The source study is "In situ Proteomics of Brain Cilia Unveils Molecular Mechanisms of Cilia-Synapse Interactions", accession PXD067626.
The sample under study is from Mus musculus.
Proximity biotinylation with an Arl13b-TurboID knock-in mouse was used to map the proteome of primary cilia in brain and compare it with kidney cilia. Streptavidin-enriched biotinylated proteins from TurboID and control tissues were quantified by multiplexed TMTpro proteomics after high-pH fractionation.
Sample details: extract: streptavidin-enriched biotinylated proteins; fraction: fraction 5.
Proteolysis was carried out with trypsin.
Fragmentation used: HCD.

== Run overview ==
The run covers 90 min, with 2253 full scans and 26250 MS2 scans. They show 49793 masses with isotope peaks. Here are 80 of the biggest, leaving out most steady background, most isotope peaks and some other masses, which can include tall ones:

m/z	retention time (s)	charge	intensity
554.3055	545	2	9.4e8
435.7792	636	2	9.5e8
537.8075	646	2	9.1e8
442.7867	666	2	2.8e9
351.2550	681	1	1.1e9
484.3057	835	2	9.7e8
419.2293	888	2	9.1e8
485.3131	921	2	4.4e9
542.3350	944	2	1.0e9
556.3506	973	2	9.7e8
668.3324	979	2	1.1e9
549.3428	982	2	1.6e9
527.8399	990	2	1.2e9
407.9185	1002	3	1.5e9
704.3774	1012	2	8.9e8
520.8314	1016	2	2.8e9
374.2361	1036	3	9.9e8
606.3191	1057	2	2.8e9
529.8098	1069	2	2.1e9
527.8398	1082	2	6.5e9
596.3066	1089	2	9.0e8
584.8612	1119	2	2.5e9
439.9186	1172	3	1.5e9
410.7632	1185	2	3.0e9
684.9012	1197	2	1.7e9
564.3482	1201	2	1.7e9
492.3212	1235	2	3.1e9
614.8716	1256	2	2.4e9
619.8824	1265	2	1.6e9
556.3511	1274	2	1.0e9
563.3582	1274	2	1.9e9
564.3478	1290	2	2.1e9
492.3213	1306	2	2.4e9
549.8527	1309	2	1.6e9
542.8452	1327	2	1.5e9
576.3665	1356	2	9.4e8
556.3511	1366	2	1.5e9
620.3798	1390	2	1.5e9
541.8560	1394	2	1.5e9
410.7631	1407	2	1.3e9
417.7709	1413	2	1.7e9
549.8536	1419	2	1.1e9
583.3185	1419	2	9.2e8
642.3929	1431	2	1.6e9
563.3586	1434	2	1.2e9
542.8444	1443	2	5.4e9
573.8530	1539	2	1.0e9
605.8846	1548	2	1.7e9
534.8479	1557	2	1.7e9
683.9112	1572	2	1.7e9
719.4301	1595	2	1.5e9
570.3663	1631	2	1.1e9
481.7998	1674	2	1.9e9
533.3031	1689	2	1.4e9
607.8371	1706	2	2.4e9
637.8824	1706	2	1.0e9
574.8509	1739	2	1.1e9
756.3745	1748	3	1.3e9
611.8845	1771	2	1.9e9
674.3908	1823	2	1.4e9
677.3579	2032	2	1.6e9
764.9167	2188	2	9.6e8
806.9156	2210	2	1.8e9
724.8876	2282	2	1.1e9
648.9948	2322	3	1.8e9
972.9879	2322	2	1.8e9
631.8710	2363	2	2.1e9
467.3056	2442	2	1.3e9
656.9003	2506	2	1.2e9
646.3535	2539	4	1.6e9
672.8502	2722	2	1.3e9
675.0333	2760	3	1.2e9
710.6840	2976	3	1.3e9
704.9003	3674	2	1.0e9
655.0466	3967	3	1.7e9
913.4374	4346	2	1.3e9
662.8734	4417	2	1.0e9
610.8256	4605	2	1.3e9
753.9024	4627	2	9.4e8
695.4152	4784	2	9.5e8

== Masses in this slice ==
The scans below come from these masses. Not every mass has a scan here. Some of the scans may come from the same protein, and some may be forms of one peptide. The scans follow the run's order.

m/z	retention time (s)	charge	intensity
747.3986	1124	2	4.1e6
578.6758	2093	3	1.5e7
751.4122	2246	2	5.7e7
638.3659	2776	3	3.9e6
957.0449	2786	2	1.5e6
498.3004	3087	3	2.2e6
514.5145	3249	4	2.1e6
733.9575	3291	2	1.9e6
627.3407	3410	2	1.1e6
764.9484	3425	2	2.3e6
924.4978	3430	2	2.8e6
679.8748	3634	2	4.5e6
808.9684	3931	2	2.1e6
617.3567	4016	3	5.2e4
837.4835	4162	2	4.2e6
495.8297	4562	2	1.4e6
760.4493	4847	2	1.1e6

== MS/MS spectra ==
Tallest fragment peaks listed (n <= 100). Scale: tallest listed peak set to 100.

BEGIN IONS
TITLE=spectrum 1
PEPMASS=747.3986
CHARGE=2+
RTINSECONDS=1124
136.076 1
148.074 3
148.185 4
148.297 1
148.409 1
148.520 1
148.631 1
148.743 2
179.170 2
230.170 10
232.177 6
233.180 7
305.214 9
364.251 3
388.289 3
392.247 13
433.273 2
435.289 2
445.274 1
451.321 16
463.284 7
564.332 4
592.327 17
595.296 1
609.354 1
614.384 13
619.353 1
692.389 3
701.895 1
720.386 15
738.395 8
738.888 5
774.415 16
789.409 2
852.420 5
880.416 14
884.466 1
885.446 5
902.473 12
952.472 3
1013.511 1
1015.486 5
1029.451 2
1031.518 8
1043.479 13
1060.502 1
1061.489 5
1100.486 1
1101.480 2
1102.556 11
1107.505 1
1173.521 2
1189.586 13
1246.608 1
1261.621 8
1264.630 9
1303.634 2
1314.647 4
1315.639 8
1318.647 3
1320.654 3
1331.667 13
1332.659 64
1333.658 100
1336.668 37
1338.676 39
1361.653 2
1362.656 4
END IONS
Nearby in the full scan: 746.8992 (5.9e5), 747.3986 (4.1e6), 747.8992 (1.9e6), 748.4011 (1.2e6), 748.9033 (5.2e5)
Possible sequences: {"[+304.2071]-SAEQC[+57.0215]YK[+304.2071]": "very strong"}
Marked peaks: immonium Y 136.076; whole tag 305.214; a1+ 364.251; b1+ 392.247; a2+ 435.289; b2-H2O+ 445.274; y1+ 451.321; b2+ 463.284; a3+ 564.332; b3+ 592.327; y2+ 614.384; a4+ 692.389; b4+ 720.386; p-H2O++ 738.395; p-NH3++ 738.888; y3+ 774.415; a5+ 852.420; b5+ 880.416; y4-H2O+ 884.466; y4-NH3+ 885.446; y4+ 902.473; y5-H2O+ 1013.511; a6+ 1015.486; y5+ 1031.518; b6+ 1043.479; y6+ 1102.556

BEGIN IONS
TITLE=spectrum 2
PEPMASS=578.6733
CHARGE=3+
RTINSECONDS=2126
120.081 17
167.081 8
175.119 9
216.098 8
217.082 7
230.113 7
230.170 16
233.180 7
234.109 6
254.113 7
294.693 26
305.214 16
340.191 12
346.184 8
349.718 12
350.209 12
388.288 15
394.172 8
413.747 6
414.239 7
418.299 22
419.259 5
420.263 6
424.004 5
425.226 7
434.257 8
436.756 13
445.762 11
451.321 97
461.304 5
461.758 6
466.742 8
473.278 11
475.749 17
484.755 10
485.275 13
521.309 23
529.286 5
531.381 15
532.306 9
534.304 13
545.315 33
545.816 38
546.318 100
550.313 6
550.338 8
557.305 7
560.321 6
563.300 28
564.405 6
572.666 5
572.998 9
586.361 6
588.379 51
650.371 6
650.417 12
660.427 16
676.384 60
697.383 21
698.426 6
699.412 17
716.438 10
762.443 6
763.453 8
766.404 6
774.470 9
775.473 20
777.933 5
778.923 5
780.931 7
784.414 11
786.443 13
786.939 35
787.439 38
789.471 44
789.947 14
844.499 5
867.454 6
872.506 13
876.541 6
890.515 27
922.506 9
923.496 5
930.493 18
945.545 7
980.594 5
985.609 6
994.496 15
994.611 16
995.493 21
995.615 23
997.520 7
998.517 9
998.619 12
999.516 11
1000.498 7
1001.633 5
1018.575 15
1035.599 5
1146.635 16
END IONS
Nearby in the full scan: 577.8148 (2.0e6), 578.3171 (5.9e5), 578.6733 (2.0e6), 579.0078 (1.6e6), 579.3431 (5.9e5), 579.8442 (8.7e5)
Possible sequences: {"[+304.2071]-EELLTQQHK[+304.2071]": "very strong"}
Marked peaks: y2++ 294.693; whole tag 305.214; y3-NH3++ 350.209; y4-NH3++ 414.239; b1+ 434.257; y1+ 451.321; y5++ 473.278; y6-NH3++ 521.309; b2+ 563.300; p-H2O+++ 572.666; p-NH3+++ 572.998; y7++ 586.361; y2+ 588.379; b3+ 676.384; y3-H2O+ 698.426; y3-NH3+ 699.412; y3+ 716.438; b4+ 789.471; y4+ 844.499; b5-H2O+ 872.506; b5+ 890.515; y5+ 945.545; b6+ 1018.575; b7+ 1146.635

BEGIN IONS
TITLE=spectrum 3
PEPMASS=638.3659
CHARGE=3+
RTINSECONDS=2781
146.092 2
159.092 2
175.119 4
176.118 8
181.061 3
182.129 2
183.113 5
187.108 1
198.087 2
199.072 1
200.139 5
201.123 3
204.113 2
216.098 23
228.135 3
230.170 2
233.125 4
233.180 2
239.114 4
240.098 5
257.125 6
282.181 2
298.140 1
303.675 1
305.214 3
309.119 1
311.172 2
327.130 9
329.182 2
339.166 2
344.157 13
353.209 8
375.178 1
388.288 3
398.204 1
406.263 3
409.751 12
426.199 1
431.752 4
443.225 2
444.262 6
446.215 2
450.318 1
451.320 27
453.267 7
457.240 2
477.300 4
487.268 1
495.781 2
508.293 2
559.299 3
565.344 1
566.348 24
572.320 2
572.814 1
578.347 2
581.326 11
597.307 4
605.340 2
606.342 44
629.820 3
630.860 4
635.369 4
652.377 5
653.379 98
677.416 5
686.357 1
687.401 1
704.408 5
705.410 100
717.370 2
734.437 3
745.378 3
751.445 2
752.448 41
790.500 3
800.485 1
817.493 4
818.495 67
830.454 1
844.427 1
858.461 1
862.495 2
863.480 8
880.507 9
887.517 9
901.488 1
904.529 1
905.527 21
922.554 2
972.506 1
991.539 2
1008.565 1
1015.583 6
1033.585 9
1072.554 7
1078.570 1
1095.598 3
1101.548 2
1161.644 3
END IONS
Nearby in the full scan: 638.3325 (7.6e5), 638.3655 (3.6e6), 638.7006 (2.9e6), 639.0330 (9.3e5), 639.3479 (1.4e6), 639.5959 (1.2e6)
Possible sequences: {"[+304.2071]-TAEVISQQVSDK[+304.2071]": "very strong"}
Marked peaks: internal IS-H2O 183.113; internal VS 187.108; internal SQ-H2O 198.087; internal QV-CO 200.139; internal IS 201.123; internal SQ 216.098; internal QV 228.135; internal QQ 257.125; whole tag 305.214; internal ISQ-H2O 311.172; internal ISQ 329.182; internal SQQ 344.157; b1+ 406.263; y5-H2O++ 431.752; internal SQQV 443.225; y1+ 451.320; internal ISQQ 457.240; b2+ 477.300; y6-H2O++ 495.781; y2+ 566.348; a3+ 578.347; b3+ 606.342; y3-H2O+ 635.369; y3+ 653.379; a4+ 677.416; b4-H2O+ 687.401; b4+ 705.410; y4-H2O+ 734.437; y4+ 752.448; a5+ 790.500; b5-H2O+ 800.485; b5+ 818.495; y5-H2O+ 862.495; y5-NH3+ 863.480; y5+ 880.507; b6-H2O+ 887.517; b6+ 905.527; y6-NH3+ 991.539; y6+ 1008.565; b7-H2O+ 1015.583; b7+ 1033.585; y7-NH3+ 1078.570; y7+ 1095.598; b8+ 1161.644

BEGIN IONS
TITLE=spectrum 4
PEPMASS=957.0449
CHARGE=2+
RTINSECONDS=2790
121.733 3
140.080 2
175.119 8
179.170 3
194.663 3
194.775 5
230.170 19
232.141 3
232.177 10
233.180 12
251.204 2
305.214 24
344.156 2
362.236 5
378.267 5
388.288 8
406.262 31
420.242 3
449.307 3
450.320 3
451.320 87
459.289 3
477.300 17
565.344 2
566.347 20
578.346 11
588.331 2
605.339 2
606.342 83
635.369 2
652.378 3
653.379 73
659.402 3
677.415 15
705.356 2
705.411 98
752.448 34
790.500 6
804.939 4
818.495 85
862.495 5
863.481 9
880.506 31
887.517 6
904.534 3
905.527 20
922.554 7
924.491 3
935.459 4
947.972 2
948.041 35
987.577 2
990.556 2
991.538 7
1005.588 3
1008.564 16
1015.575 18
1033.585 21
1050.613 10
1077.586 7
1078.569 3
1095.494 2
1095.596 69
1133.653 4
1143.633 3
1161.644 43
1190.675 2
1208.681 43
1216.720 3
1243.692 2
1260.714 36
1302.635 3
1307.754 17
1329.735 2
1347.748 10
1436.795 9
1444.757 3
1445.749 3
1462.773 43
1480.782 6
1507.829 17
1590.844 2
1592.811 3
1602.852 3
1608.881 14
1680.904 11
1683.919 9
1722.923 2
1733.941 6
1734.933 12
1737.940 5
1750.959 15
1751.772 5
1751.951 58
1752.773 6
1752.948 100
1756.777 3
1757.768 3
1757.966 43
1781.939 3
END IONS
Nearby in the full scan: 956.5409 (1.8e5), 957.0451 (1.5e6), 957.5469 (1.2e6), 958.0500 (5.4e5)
Same neutral mass as scan 3, at another charge and at about the same time. Shared peaks include scan 3's b8+, y1+, y2+, y3+, y4+, y5+, y6+ and y7+.
Possible sequences: {"[+304.2071]-TAEVISQQVSDK[+304.2071]": "very strong"}
Marked peaks: whole tag 305.214; internal SQQ 344.156; a1+ 378.267; b1+ 406.262; a2+ 449.307; y1+ 451.320; b2-H2O+ 459.289; b2+ 477.300; y2+ 566.347; a3+ 578.346; b3-H2O+ 588.331; b3+ 606.342; y3-H2O+ 635.369; y3+ 653.379; a4+ 677.415; b4+ 705.411; y4+ 752.448; a5+ 790.500; b5+ 818.495; y5-H2O+ 862.495; y5-NH3+ 863.481; y5+ 880.506; b6-H2O+ 887.517; b6+ 905.527; p-H2O++ 948.041; y6-H2O+ 990.556; y6-NH3+ 991.538; a7+ 1005.588; y6+ 1008.564; b7-H2O+ 1015.575; b7+ 1033.585; y7-H2O+ 1077.586; y7-NH3+ 1078.569; y7+ 1095.596; a8+ 1133.653; b8-H2O+ 1143.633; b8+ 1161.644; y8-H2O+ 1190.675; y8+ 1208.681; b9-NH3+ 1243.692; b9+ 1260.714; y9+ 1307.754; b10-H2O+ 1329.735; b10+ 1347.748; y10+ 1436.795; b11-H2O+ 1444.757; b11-NH3+ 1445.749; b11+ 1462.773; y11+ 1507.829

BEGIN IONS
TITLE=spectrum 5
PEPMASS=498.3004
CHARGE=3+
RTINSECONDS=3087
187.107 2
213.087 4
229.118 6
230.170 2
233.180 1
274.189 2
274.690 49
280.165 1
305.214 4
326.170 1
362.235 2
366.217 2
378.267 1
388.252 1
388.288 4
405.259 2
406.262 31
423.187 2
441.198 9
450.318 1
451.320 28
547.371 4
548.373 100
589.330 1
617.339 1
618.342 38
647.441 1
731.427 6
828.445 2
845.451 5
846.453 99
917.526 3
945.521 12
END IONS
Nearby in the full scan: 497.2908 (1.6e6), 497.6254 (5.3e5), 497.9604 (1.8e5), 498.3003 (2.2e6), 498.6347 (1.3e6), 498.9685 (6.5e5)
Possible sequences: {"[+304.2071]-TPDLDVPK[+304.2071]": "very strong"}
Marked peaks: internal PD 213.087; internal DL 229.118; y2++ 274.690; whole tag 305.214; internal PDL 326.170; a1+ 378.267; b1+ 406.262; internal PDLD 441.198; y1+ 451.320; y2+ 548.373; b3+ 618.342; y3+ 647.441; b4+ 731.427; b5-H2O+ 828.445; b5+ 846.453; a6+ 917.526; b6+ 945.521

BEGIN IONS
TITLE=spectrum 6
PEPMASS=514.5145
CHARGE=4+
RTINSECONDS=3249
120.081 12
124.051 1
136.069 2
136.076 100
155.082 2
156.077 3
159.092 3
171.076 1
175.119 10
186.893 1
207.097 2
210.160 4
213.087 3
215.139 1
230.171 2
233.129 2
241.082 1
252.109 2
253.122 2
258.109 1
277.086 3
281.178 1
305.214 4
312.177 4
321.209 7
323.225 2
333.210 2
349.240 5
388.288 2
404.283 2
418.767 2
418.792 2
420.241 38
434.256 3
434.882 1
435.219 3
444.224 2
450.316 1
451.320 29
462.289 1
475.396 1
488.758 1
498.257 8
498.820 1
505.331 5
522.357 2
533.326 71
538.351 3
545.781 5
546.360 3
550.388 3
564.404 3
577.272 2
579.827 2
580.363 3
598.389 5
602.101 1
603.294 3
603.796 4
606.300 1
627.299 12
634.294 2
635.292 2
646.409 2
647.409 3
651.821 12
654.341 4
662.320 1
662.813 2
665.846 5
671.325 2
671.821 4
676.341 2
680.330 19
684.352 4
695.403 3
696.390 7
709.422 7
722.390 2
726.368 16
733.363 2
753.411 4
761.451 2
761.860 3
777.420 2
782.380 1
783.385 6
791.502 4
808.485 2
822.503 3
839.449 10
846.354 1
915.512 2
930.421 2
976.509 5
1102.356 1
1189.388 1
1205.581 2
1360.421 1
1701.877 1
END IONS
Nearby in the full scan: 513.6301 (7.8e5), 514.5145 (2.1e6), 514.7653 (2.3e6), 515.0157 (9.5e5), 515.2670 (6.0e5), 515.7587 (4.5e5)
Possible sequences: {"[+304.2071]-DLYGPDNHLVEWHR": "very strong"}
Marked peaks: immonium Y 136.076; internal GP 155.082; immonium W 159.092; y1+ 175.119; internal PD 213.087; internal NH 252.109; whole tag 305.214; y2+ 312.177; b1+ 420.241; y10+++ 434.882; y7++ 488.758; y3+ 498.257; a2+ 505.331; b2+ 533.326; y8++ 545.781; internal PDNHL 577.272; y9++ 603.294; y9++ isotope 603.796; y4+ 627.299; y10++ 651.821; y11-H2O++ 671.325; y11-NH3++ 671.821; internal PDNHLV 676.341; y11++ 680.330; b3+ 696.390; y5+ 726.368; b4+ 753.411; y12++ 761.860; y6+ 839.449; y7+ 976.509; y9+ 1205.581

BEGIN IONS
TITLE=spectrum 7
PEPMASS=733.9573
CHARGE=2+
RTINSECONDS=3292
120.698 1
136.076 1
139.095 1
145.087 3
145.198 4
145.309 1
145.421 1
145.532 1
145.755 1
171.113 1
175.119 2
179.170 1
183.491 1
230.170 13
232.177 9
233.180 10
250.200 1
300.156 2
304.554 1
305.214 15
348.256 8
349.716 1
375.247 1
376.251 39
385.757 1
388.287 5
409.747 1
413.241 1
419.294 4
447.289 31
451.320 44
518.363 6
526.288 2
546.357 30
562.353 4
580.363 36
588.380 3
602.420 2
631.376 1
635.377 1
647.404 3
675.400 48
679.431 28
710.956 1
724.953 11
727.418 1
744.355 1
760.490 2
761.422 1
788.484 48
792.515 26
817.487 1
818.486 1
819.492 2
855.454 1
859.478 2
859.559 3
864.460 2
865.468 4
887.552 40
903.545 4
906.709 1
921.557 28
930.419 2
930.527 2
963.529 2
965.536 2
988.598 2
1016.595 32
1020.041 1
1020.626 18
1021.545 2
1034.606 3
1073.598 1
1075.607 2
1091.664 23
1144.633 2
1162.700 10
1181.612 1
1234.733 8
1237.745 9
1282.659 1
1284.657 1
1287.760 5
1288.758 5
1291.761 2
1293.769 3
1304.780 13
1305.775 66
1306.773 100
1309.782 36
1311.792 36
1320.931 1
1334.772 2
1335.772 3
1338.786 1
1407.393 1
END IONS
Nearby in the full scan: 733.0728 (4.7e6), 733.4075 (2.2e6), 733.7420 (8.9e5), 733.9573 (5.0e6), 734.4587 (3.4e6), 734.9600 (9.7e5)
Possible sequences: {"[+304.2071]-AAVELVEK[+304.2071]": "very strong"}
Marked peaks: internal AV 171.113; internal AVE 300.156; whole tag 305.214; a1+ 348.256; b1+ 376.251; internal AVEL 413.241; a2+ 419.294; b2+ 447.289; y1+ 451.320; a3+ 518.363; b3+ 546.357; y2-H2O+ 562.353; y2+ 580.363; a4+ 647.404; b4+ 675.400; y3+ 679.431; p-H2O++ 724.953; a5+ 760.490; b5+ 788.484; y4+ 792.515; a6+ 859.559; b6+ 887.552; y5-H2O+ 903.545; y5+ 921.557; a7+ 988.598; b7+ 1016.595; y6+ 1020.626; y7+ 1091.664

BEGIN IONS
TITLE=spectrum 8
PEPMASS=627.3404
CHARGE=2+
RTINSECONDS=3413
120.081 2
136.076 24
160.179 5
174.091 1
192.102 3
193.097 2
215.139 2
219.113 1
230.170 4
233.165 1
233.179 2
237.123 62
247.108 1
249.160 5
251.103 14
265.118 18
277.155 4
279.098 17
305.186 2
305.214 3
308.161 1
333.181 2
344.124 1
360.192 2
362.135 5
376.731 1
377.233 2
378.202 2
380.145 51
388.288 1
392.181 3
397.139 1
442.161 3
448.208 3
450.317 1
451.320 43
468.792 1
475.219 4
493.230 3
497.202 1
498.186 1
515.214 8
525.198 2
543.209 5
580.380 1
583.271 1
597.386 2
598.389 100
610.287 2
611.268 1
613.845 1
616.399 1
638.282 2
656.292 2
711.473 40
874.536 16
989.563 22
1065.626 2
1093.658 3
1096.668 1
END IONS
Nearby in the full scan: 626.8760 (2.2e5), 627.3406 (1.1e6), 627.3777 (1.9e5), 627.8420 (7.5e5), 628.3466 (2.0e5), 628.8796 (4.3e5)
Possible sequences: {"TYDYLFK[+304.2071]": "very strong"}
Marked peaks: immonium F 120.081; immonium Y 136.076; a2+ 237.123; b2-H2O+ 247.108; internal YL-CO 249.160; internal YD-CO 251.103; b2+ 265.118; internal YL 277.155; internal YD 279.098; whole tag 305.214; b3-H2O+ 362.135; b3+ 380.145; internal DYL 392.181; internal YDY 442.161; y1+ 451.320; a4+ 515.214; b4-H2O+ 525.198; b4+ 543.209; y2-H2O+ 580.380; y2+ 598.389; b5-H2O+ 638.282; b5+ 656.292; y3+ 711.473; y4+ 874.536; y5+ 989.563

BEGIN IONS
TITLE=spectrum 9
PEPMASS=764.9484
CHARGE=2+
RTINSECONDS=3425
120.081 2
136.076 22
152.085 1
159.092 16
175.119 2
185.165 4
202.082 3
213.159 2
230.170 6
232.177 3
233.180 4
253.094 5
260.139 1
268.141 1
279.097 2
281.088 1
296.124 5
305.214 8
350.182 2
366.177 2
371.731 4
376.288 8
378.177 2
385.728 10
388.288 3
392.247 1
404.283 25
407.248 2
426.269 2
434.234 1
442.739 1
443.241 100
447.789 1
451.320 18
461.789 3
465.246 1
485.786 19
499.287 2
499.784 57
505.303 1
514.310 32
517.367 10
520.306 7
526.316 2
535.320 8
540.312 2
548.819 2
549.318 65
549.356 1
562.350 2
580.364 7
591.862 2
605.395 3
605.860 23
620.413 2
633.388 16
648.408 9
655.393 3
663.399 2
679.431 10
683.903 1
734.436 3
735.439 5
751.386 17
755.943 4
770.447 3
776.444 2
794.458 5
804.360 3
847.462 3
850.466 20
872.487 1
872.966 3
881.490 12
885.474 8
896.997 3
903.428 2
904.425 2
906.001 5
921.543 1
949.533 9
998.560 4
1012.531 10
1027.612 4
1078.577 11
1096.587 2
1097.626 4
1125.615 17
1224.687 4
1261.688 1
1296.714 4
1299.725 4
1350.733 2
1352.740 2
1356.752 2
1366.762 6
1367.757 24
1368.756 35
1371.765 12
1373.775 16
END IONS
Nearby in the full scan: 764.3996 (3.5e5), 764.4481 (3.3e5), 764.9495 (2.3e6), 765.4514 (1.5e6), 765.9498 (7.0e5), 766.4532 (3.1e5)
Possible sequences: {"[+304.2071]-VLMSDVEK[+304.2071]": "very strong"}
Marked peaks: whole tag 305.214; a1+ 376.288; b1+ 404.283; y1+ 451.320; b2+ 517.367; y2-H2O+ 562.350; y2+ 580.364; a3+ 620.413; b3+ 648.408; y3+ 679.431; b4+ 735.439; p-H2O++ 755.943; y4-H2O+ 776.444; y4+ 794.458; b5+ 850.466; y5+ 881.490; a6+ 921.543; b6+ 949.533; y6+ 1012.531; b7+ 1078.577; y7+ 1125.615

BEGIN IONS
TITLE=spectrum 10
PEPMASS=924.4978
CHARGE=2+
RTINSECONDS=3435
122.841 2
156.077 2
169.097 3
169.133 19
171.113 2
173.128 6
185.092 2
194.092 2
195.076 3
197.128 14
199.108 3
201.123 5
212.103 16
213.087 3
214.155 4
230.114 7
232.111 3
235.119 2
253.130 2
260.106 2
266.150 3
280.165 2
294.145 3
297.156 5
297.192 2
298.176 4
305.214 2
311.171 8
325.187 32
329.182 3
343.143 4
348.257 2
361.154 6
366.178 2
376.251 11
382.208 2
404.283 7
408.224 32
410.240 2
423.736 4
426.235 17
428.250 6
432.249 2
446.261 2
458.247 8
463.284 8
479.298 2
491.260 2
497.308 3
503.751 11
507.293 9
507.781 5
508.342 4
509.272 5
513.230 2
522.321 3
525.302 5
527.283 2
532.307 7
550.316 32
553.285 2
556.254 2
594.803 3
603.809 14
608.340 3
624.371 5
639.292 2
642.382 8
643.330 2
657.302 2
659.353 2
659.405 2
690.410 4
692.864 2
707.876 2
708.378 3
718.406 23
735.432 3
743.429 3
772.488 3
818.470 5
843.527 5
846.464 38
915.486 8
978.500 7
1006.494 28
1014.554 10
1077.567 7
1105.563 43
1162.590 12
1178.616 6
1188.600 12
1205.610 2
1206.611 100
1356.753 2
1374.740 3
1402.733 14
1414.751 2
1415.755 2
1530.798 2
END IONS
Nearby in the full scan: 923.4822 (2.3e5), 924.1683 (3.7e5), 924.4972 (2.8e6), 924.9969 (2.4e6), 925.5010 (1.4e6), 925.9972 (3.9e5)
Possible sequences: {"[+304.2071]-ASSPAQC[+57.0215]VTPVQTVV": "very strong"}
Marked peaks: internal PA 169.097; internal PV-CO 169.133; internal TP-CO 171.113; internal VT-CO 173.128; internal SP 185.092; internal PV 197.128; internal TP 199.108; internal VT 201.123; internal QT-H2O 212.103; internal QT 230.114; internal C[+57.0215]V-CO 232.111; internal C[+57.0215]V 260.106; internal VTP-H2O 280.165; internal PAQ 297.156; internal VTP 298.176; whole tag 305.214; internal VQT-H2O 311.171; internal PVQ 325.187; internal VQT 329.182; internal C[+57.0215]VT-H2O 343.143; a1+ 348.257; internal C[+57.0215]VT 361.154; b1+ 376.251; internal TPVQ 426.235; y4-H2O+ 428.250; y4+ 446.261; b2+ 463.284; a3+ 522.321; internal PVQTV 525.302; b3-H2O+ 532.307; b3+ 550.316; internal PAQC[+57.0215]V 556.254; y6-H2O+ 624.371; y6+ 642.382; internal PAQC[+57.0215]VT 657.302; a5+ 690.410; b5+ 718.406; y7+ 743.429; a6+ 818.470; b6+ 846.464; p-H2O++ 915.486; a7+ 978.500; b7+ 1006.494; a8+ 1077.567; b8+ 1105.563; a9+ 1178.616; b9-H2O+ 1188.600; b9+ 1206.611; a11+ 1374.740; b11+ 1402.733; b12+ 1530.798

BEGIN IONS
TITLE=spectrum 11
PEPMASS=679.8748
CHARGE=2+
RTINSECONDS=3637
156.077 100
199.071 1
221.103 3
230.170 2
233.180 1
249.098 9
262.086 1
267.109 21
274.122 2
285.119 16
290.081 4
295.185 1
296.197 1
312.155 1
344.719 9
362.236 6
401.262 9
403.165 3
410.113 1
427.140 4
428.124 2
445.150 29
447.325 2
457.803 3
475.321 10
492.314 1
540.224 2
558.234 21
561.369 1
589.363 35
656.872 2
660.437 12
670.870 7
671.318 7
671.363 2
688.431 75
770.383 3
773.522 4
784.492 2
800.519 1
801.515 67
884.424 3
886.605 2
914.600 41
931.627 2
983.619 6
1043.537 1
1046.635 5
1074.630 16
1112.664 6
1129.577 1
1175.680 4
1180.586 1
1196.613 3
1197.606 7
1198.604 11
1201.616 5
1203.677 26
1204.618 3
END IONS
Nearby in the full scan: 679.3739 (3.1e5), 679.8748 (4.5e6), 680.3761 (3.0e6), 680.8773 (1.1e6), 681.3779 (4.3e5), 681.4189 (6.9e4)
Possible sequences: {"[+304.2071]-GINVILC[+57.0215]EH": "very strong"}
Marked peaks: y1+ 156.077; internal C[+57.0215]E-CO 262.086; y2-H2O+ 267.109; internal LC[+57.0215] 274.122; y2+ 285.119; internal C[+57.0215]E 290.081; b1+ 362.236; internal LC[+57.0215]E 403.165; y3-H2O+ 427.140; y3+ 445.150; a2+ 447.325; b2+ 475.321; y4-H2O+ 540.224; y4+ 558.234; a3+ 561.369; b3+ 589.363; a4+ 660.437; p-H2O++ 670.870; y5+ 671.318; p-NH3++ 671.363; b4+ 688.431; y6+ 770.383; a5+ 773.522; b5-NH3+ 784.492; b5+ 801.515; y7+ 884.424; a6+ 886.605; b6+ 914.600; a7+ 1046.635; b7+ 1074.630; a8+ 1175.680; b8+ 1203.677

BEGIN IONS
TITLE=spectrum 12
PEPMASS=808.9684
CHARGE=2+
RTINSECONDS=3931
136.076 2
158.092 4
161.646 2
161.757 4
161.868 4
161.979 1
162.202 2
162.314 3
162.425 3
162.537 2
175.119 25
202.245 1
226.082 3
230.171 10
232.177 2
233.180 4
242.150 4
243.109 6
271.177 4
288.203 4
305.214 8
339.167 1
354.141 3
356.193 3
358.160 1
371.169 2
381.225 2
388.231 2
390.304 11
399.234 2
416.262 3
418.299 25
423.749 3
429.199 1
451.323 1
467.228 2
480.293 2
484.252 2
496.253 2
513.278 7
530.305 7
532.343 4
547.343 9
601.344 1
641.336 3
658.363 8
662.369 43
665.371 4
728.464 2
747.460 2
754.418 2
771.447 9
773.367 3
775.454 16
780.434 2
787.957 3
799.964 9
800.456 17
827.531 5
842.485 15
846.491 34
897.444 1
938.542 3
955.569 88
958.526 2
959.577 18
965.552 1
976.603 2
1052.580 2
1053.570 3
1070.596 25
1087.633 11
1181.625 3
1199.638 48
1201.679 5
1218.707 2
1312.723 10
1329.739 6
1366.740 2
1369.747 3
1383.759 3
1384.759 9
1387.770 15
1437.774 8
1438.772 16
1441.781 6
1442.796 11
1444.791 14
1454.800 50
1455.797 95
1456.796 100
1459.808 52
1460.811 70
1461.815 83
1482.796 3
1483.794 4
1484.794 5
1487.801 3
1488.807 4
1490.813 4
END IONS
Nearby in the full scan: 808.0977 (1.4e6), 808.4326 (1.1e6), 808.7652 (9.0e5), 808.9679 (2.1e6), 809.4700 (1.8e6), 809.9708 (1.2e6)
Possible sequences: {"[+304.2071]-IEDLALQNQIR": "very strong"}
Marked peaks: y1-NH3+ 158.092; y1+ 175.119; internal LQ 242.150; internal QN 243.109; y2-NH3+ 271.177; y2+ 288.203; whole tag 305.214; internal LQN 356.193; internal EDL 358.160; internal QNQ 371.169; a1+ 390.304; y3-NH3+ 399.234; y3+ 416.262; b1+ 418.299; internal EDLA 429.199; internal LQNQ 484.252; y4-NH3+ 513.278; y4+ 530.305; b2+ 547.343; y5-NH3+ 641.336; y5+ 658.363; b3+ 662.369; a4+ 747.460; y6-NH3+ 754.418; y6+ 771.447; b4+ 775.454; p-H2O++ 799.964; p-NH3++ 800.456; y7+ 842.485; b5+ 846.491; y8-NH3+ 938.542; y8+ 955.569; b6+ 959.577; y9-H2O+ 1052.580; y9-NH3+ 1053.570; y9+ 1070.596; b7+ 1087.633; y10-H2O+ 1181.625; y10+ 1199.638; b8+ 1201.679; b9+ 1329.739

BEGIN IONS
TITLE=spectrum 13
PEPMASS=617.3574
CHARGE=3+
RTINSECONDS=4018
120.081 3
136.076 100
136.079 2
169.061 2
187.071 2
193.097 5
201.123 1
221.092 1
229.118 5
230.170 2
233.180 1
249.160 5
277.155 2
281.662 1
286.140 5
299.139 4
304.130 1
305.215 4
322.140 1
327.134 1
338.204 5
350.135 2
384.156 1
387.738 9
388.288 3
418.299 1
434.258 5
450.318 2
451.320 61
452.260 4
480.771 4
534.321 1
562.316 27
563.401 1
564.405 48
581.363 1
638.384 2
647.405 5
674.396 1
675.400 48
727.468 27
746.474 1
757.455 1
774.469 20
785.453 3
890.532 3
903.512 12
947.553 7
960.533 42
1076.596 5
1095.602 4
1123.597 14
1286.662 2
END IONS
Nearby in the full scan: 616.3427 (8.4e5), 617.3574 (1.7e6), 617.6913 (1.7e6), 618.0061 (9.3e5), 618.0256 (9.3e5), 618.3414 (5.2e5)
Possible sequences: {"[+304.2071]-EQIVEGYYLK[+304.2071]": "very strong"}
Marked peaks: immonium Y 136.076; internal EG-H2O 169.061; internal EG 187.071; internal GY-CO 193.097; internal VE-CO 201.123; internal GY 221.092; internal VE 229.118; internal YL-CO 249.160; internal YL 277.155; internal VEG 286.140; internal YY-CO 299.139; whole tag 305.215; internal YY 327.134; internal EGY 350.135; internal GYY 384.156; b1+ 434.258; y1+ 451.320; a2+ 534.321; b2+ 562.316; y2+ 564.405; a3+ 647.405; b3+ 675.400; y3+ 727.468; a4+ 746.474; b4+ 774.469; y4+ 890.532; b5+ 903.512; y5+ 947.553; b6+ 960.533; y6+ 1076.596; a7+ 1095.602; b7+ 1123.597; b8+ 1286.662

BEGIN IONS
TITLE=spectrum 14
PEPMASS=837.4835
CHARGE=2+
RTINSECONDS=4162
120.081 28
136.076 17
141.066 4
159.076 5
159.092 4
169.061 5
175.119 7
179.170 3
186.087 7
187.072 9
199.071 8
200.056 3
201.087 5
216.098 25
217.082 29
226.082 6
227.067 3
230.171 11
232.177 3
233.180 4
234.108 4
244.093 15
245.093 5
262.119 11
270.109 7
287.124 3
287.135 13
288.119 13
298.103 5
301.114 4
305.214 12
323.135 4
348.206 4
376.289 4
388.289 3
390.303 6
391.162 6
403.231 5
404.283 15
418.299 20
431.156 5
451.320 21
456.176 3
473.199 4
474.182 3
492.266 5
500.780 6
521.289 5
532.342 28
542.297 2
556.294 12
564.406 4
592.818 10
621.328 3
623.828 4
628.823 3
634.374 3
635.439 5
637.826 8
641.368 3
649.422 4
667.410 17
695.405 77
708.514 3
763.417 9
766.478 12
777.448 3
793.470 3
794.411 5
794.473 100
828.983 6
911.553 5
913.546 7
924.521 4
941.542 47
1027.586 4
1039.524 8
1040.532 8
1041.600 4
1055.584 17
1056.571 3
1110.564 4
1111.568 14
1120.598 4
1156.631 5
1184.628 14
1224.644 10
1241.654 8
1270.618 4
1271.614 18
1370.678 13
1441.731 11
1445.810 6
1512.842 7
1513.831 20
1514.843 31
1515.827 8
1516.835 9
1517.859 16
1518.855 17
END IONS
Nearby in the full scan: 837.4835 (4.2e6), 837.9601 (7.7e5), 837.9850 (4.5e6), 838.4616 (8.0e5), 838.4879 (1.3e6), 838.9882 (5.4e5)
Possible sequences: {"[+304.2071]-SELEFEALK[+304.2071]": "strong"}
Marked peaks: immonium F 120.081; whole tag 305.214; y1+ 451.320; b2+ 521.289; y2+ 564.406; b3+ 634.374; y3+ 635.439; b4+ 763.417; y5+ 911.553; b6+ 1039.524; b6+ isotope 1040.532; b7+ 1110.564

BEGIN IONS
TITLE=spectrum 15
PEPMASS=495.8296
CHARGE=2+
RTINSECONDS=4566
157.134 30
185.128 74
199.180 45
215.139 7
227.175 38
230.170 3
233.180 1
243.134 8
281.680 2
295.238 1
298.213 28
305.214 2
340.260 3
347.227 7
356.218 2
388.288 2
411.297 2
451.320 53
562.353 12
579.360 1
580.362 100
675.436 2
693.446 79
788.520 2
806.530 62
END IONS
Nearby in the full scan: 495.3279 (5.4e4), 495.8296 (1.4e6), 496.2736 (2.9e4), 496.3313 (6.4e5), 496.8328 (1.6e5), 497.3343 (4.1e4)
Possible sequences: no reliable match

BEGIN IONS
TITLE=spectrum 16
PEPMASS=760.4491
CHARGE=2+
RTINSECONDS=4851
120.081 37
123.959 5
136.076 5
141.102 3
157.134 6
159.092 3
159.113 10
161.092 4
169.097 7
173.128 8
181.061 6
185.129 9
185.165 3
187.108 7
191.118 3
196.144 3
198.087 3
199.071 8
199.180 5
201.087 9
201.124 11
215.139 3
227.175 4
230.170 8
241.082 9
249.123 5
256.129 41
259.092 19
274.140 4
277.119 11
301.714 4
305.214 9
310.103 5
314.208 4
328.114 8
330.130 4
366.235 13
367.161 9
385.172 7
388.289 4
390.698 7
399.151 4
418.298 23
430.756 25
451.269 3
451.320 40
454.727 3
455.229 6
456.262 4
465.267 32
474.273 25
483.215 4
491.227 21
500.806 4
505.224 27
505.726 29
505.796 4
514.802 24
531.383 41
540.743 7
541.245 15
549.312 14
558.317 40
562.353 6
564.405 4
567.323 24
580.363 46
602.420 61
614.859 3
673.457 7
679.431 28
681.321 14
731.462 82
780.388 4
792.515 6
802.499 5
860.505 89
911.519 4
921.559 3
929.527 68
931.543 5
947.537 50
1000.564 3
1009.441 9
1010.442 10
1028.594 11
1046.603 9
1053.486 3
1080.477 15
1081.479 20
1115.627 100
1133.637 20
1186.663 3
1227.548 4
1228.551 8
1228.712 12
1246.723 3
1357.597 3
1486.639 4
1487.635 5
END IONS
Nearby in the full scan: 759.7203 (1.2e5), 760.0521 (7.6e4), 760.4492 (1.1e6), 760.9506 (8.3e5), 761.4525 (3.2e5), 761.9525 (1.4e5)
Possible sequences: {"[+304.2071]-LIAEESVSLLAA": "very strong"}
Marked peaks: y2+ 161.092; internal SVS-H2O 256.129; internal SVS 274.140; whole tag 305.214; internal SLL 314.208; internal AEE 330.130; b1+ 418.298; b2+ 531.383; b3+ 602.420; b4+ 731.462; b5+ 860.505; b6-H2O+ 929.527; b6+ 947.537; b7-H2O+ 1028.594; b7+ 1046.603; b8-H2O+ 1115.627; b8+ 1133.637; b9-H2O+ 1228.712; b9+ 1246.723

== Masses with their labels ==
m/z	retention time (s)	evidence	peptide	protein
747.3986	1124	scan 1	[+304.2071]-SAEQC[+57.0215]YK[+304.2071]	Me1
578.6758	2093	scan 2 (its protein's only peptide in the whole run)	[+304.2071]-EELLTQQHK[+304.2071]	Evc (rests on one peptide)
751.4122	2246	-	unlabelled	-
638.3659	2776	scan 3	[+304.2071]-TAEVISQQVSDK[+304.2071]	Me1
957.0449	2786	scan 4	[+304.2071]-TAEVISQQVSDK[+304.2071]	Me1
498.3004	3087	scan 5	[+304.2071]-TPDLDVPK[+304.2071]	Wdr44
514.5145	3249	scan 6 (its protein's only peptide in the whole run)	[+304.2071]-DLYGPDNHLVEWHR	Smarcd1 (or a close relative) (rests on one peptide)
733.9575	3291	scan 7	[+304.2071]-AAVELVEK[+304.2071]	Mthfd1l
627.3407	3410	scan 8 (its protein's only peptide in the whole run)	TYDYLFK[+304.2071]	Rab8a (or a close relative) (rests on one peptide)
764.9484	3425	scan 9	[+304.2071]-VLMSDVEK[+304.2071]	Me1
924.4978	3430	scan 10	[+304.2071]-ASSPAQC[+57.0215]VTPVQTVV	Mtmr2
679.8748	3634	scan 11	[+304.2071]-GINVILC[+57.0215]EH	Nif3l1
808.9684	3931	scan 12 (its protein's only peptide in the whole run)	[+304.2071]-IEDLALQNQIR	Agap3 (rests on one peptide)
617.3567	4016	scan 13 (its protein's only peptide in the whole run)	[+304.2071]-EQIVEGYYLK[+304.2071]	Rasa1 (rests on one peptide)
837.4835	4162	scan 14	[+304.2071]-SELEFEALK[+304.2071]	Wdr44
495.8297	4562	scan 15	unlabelled	-
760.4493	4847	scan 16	[+304.2071]-LIAEESVSLLAA	Mthfd1l

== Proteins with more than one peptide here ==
- Scans 1, 3, 4 and 9: 3 peptides of NADP-dependent malic enzyme (Me1, P06801). These scans cover residues 89-96, 416-422 and 481-492 of its 572 residues.
- Scans 5 and 14: 2 peptides of WD repeat-containing protein 44 (Wdr44, Q6NVE8). These scans cover residues 264-280 of its 915 residues.
- Scans 7 and 16: 2 peptides of Monofunctional C1-tetrahydrofolate synthase, mitochondrial (Mthfd1l, Q3V3R1). These scans cover residues 205-212 and 311-322 of its 977 residues.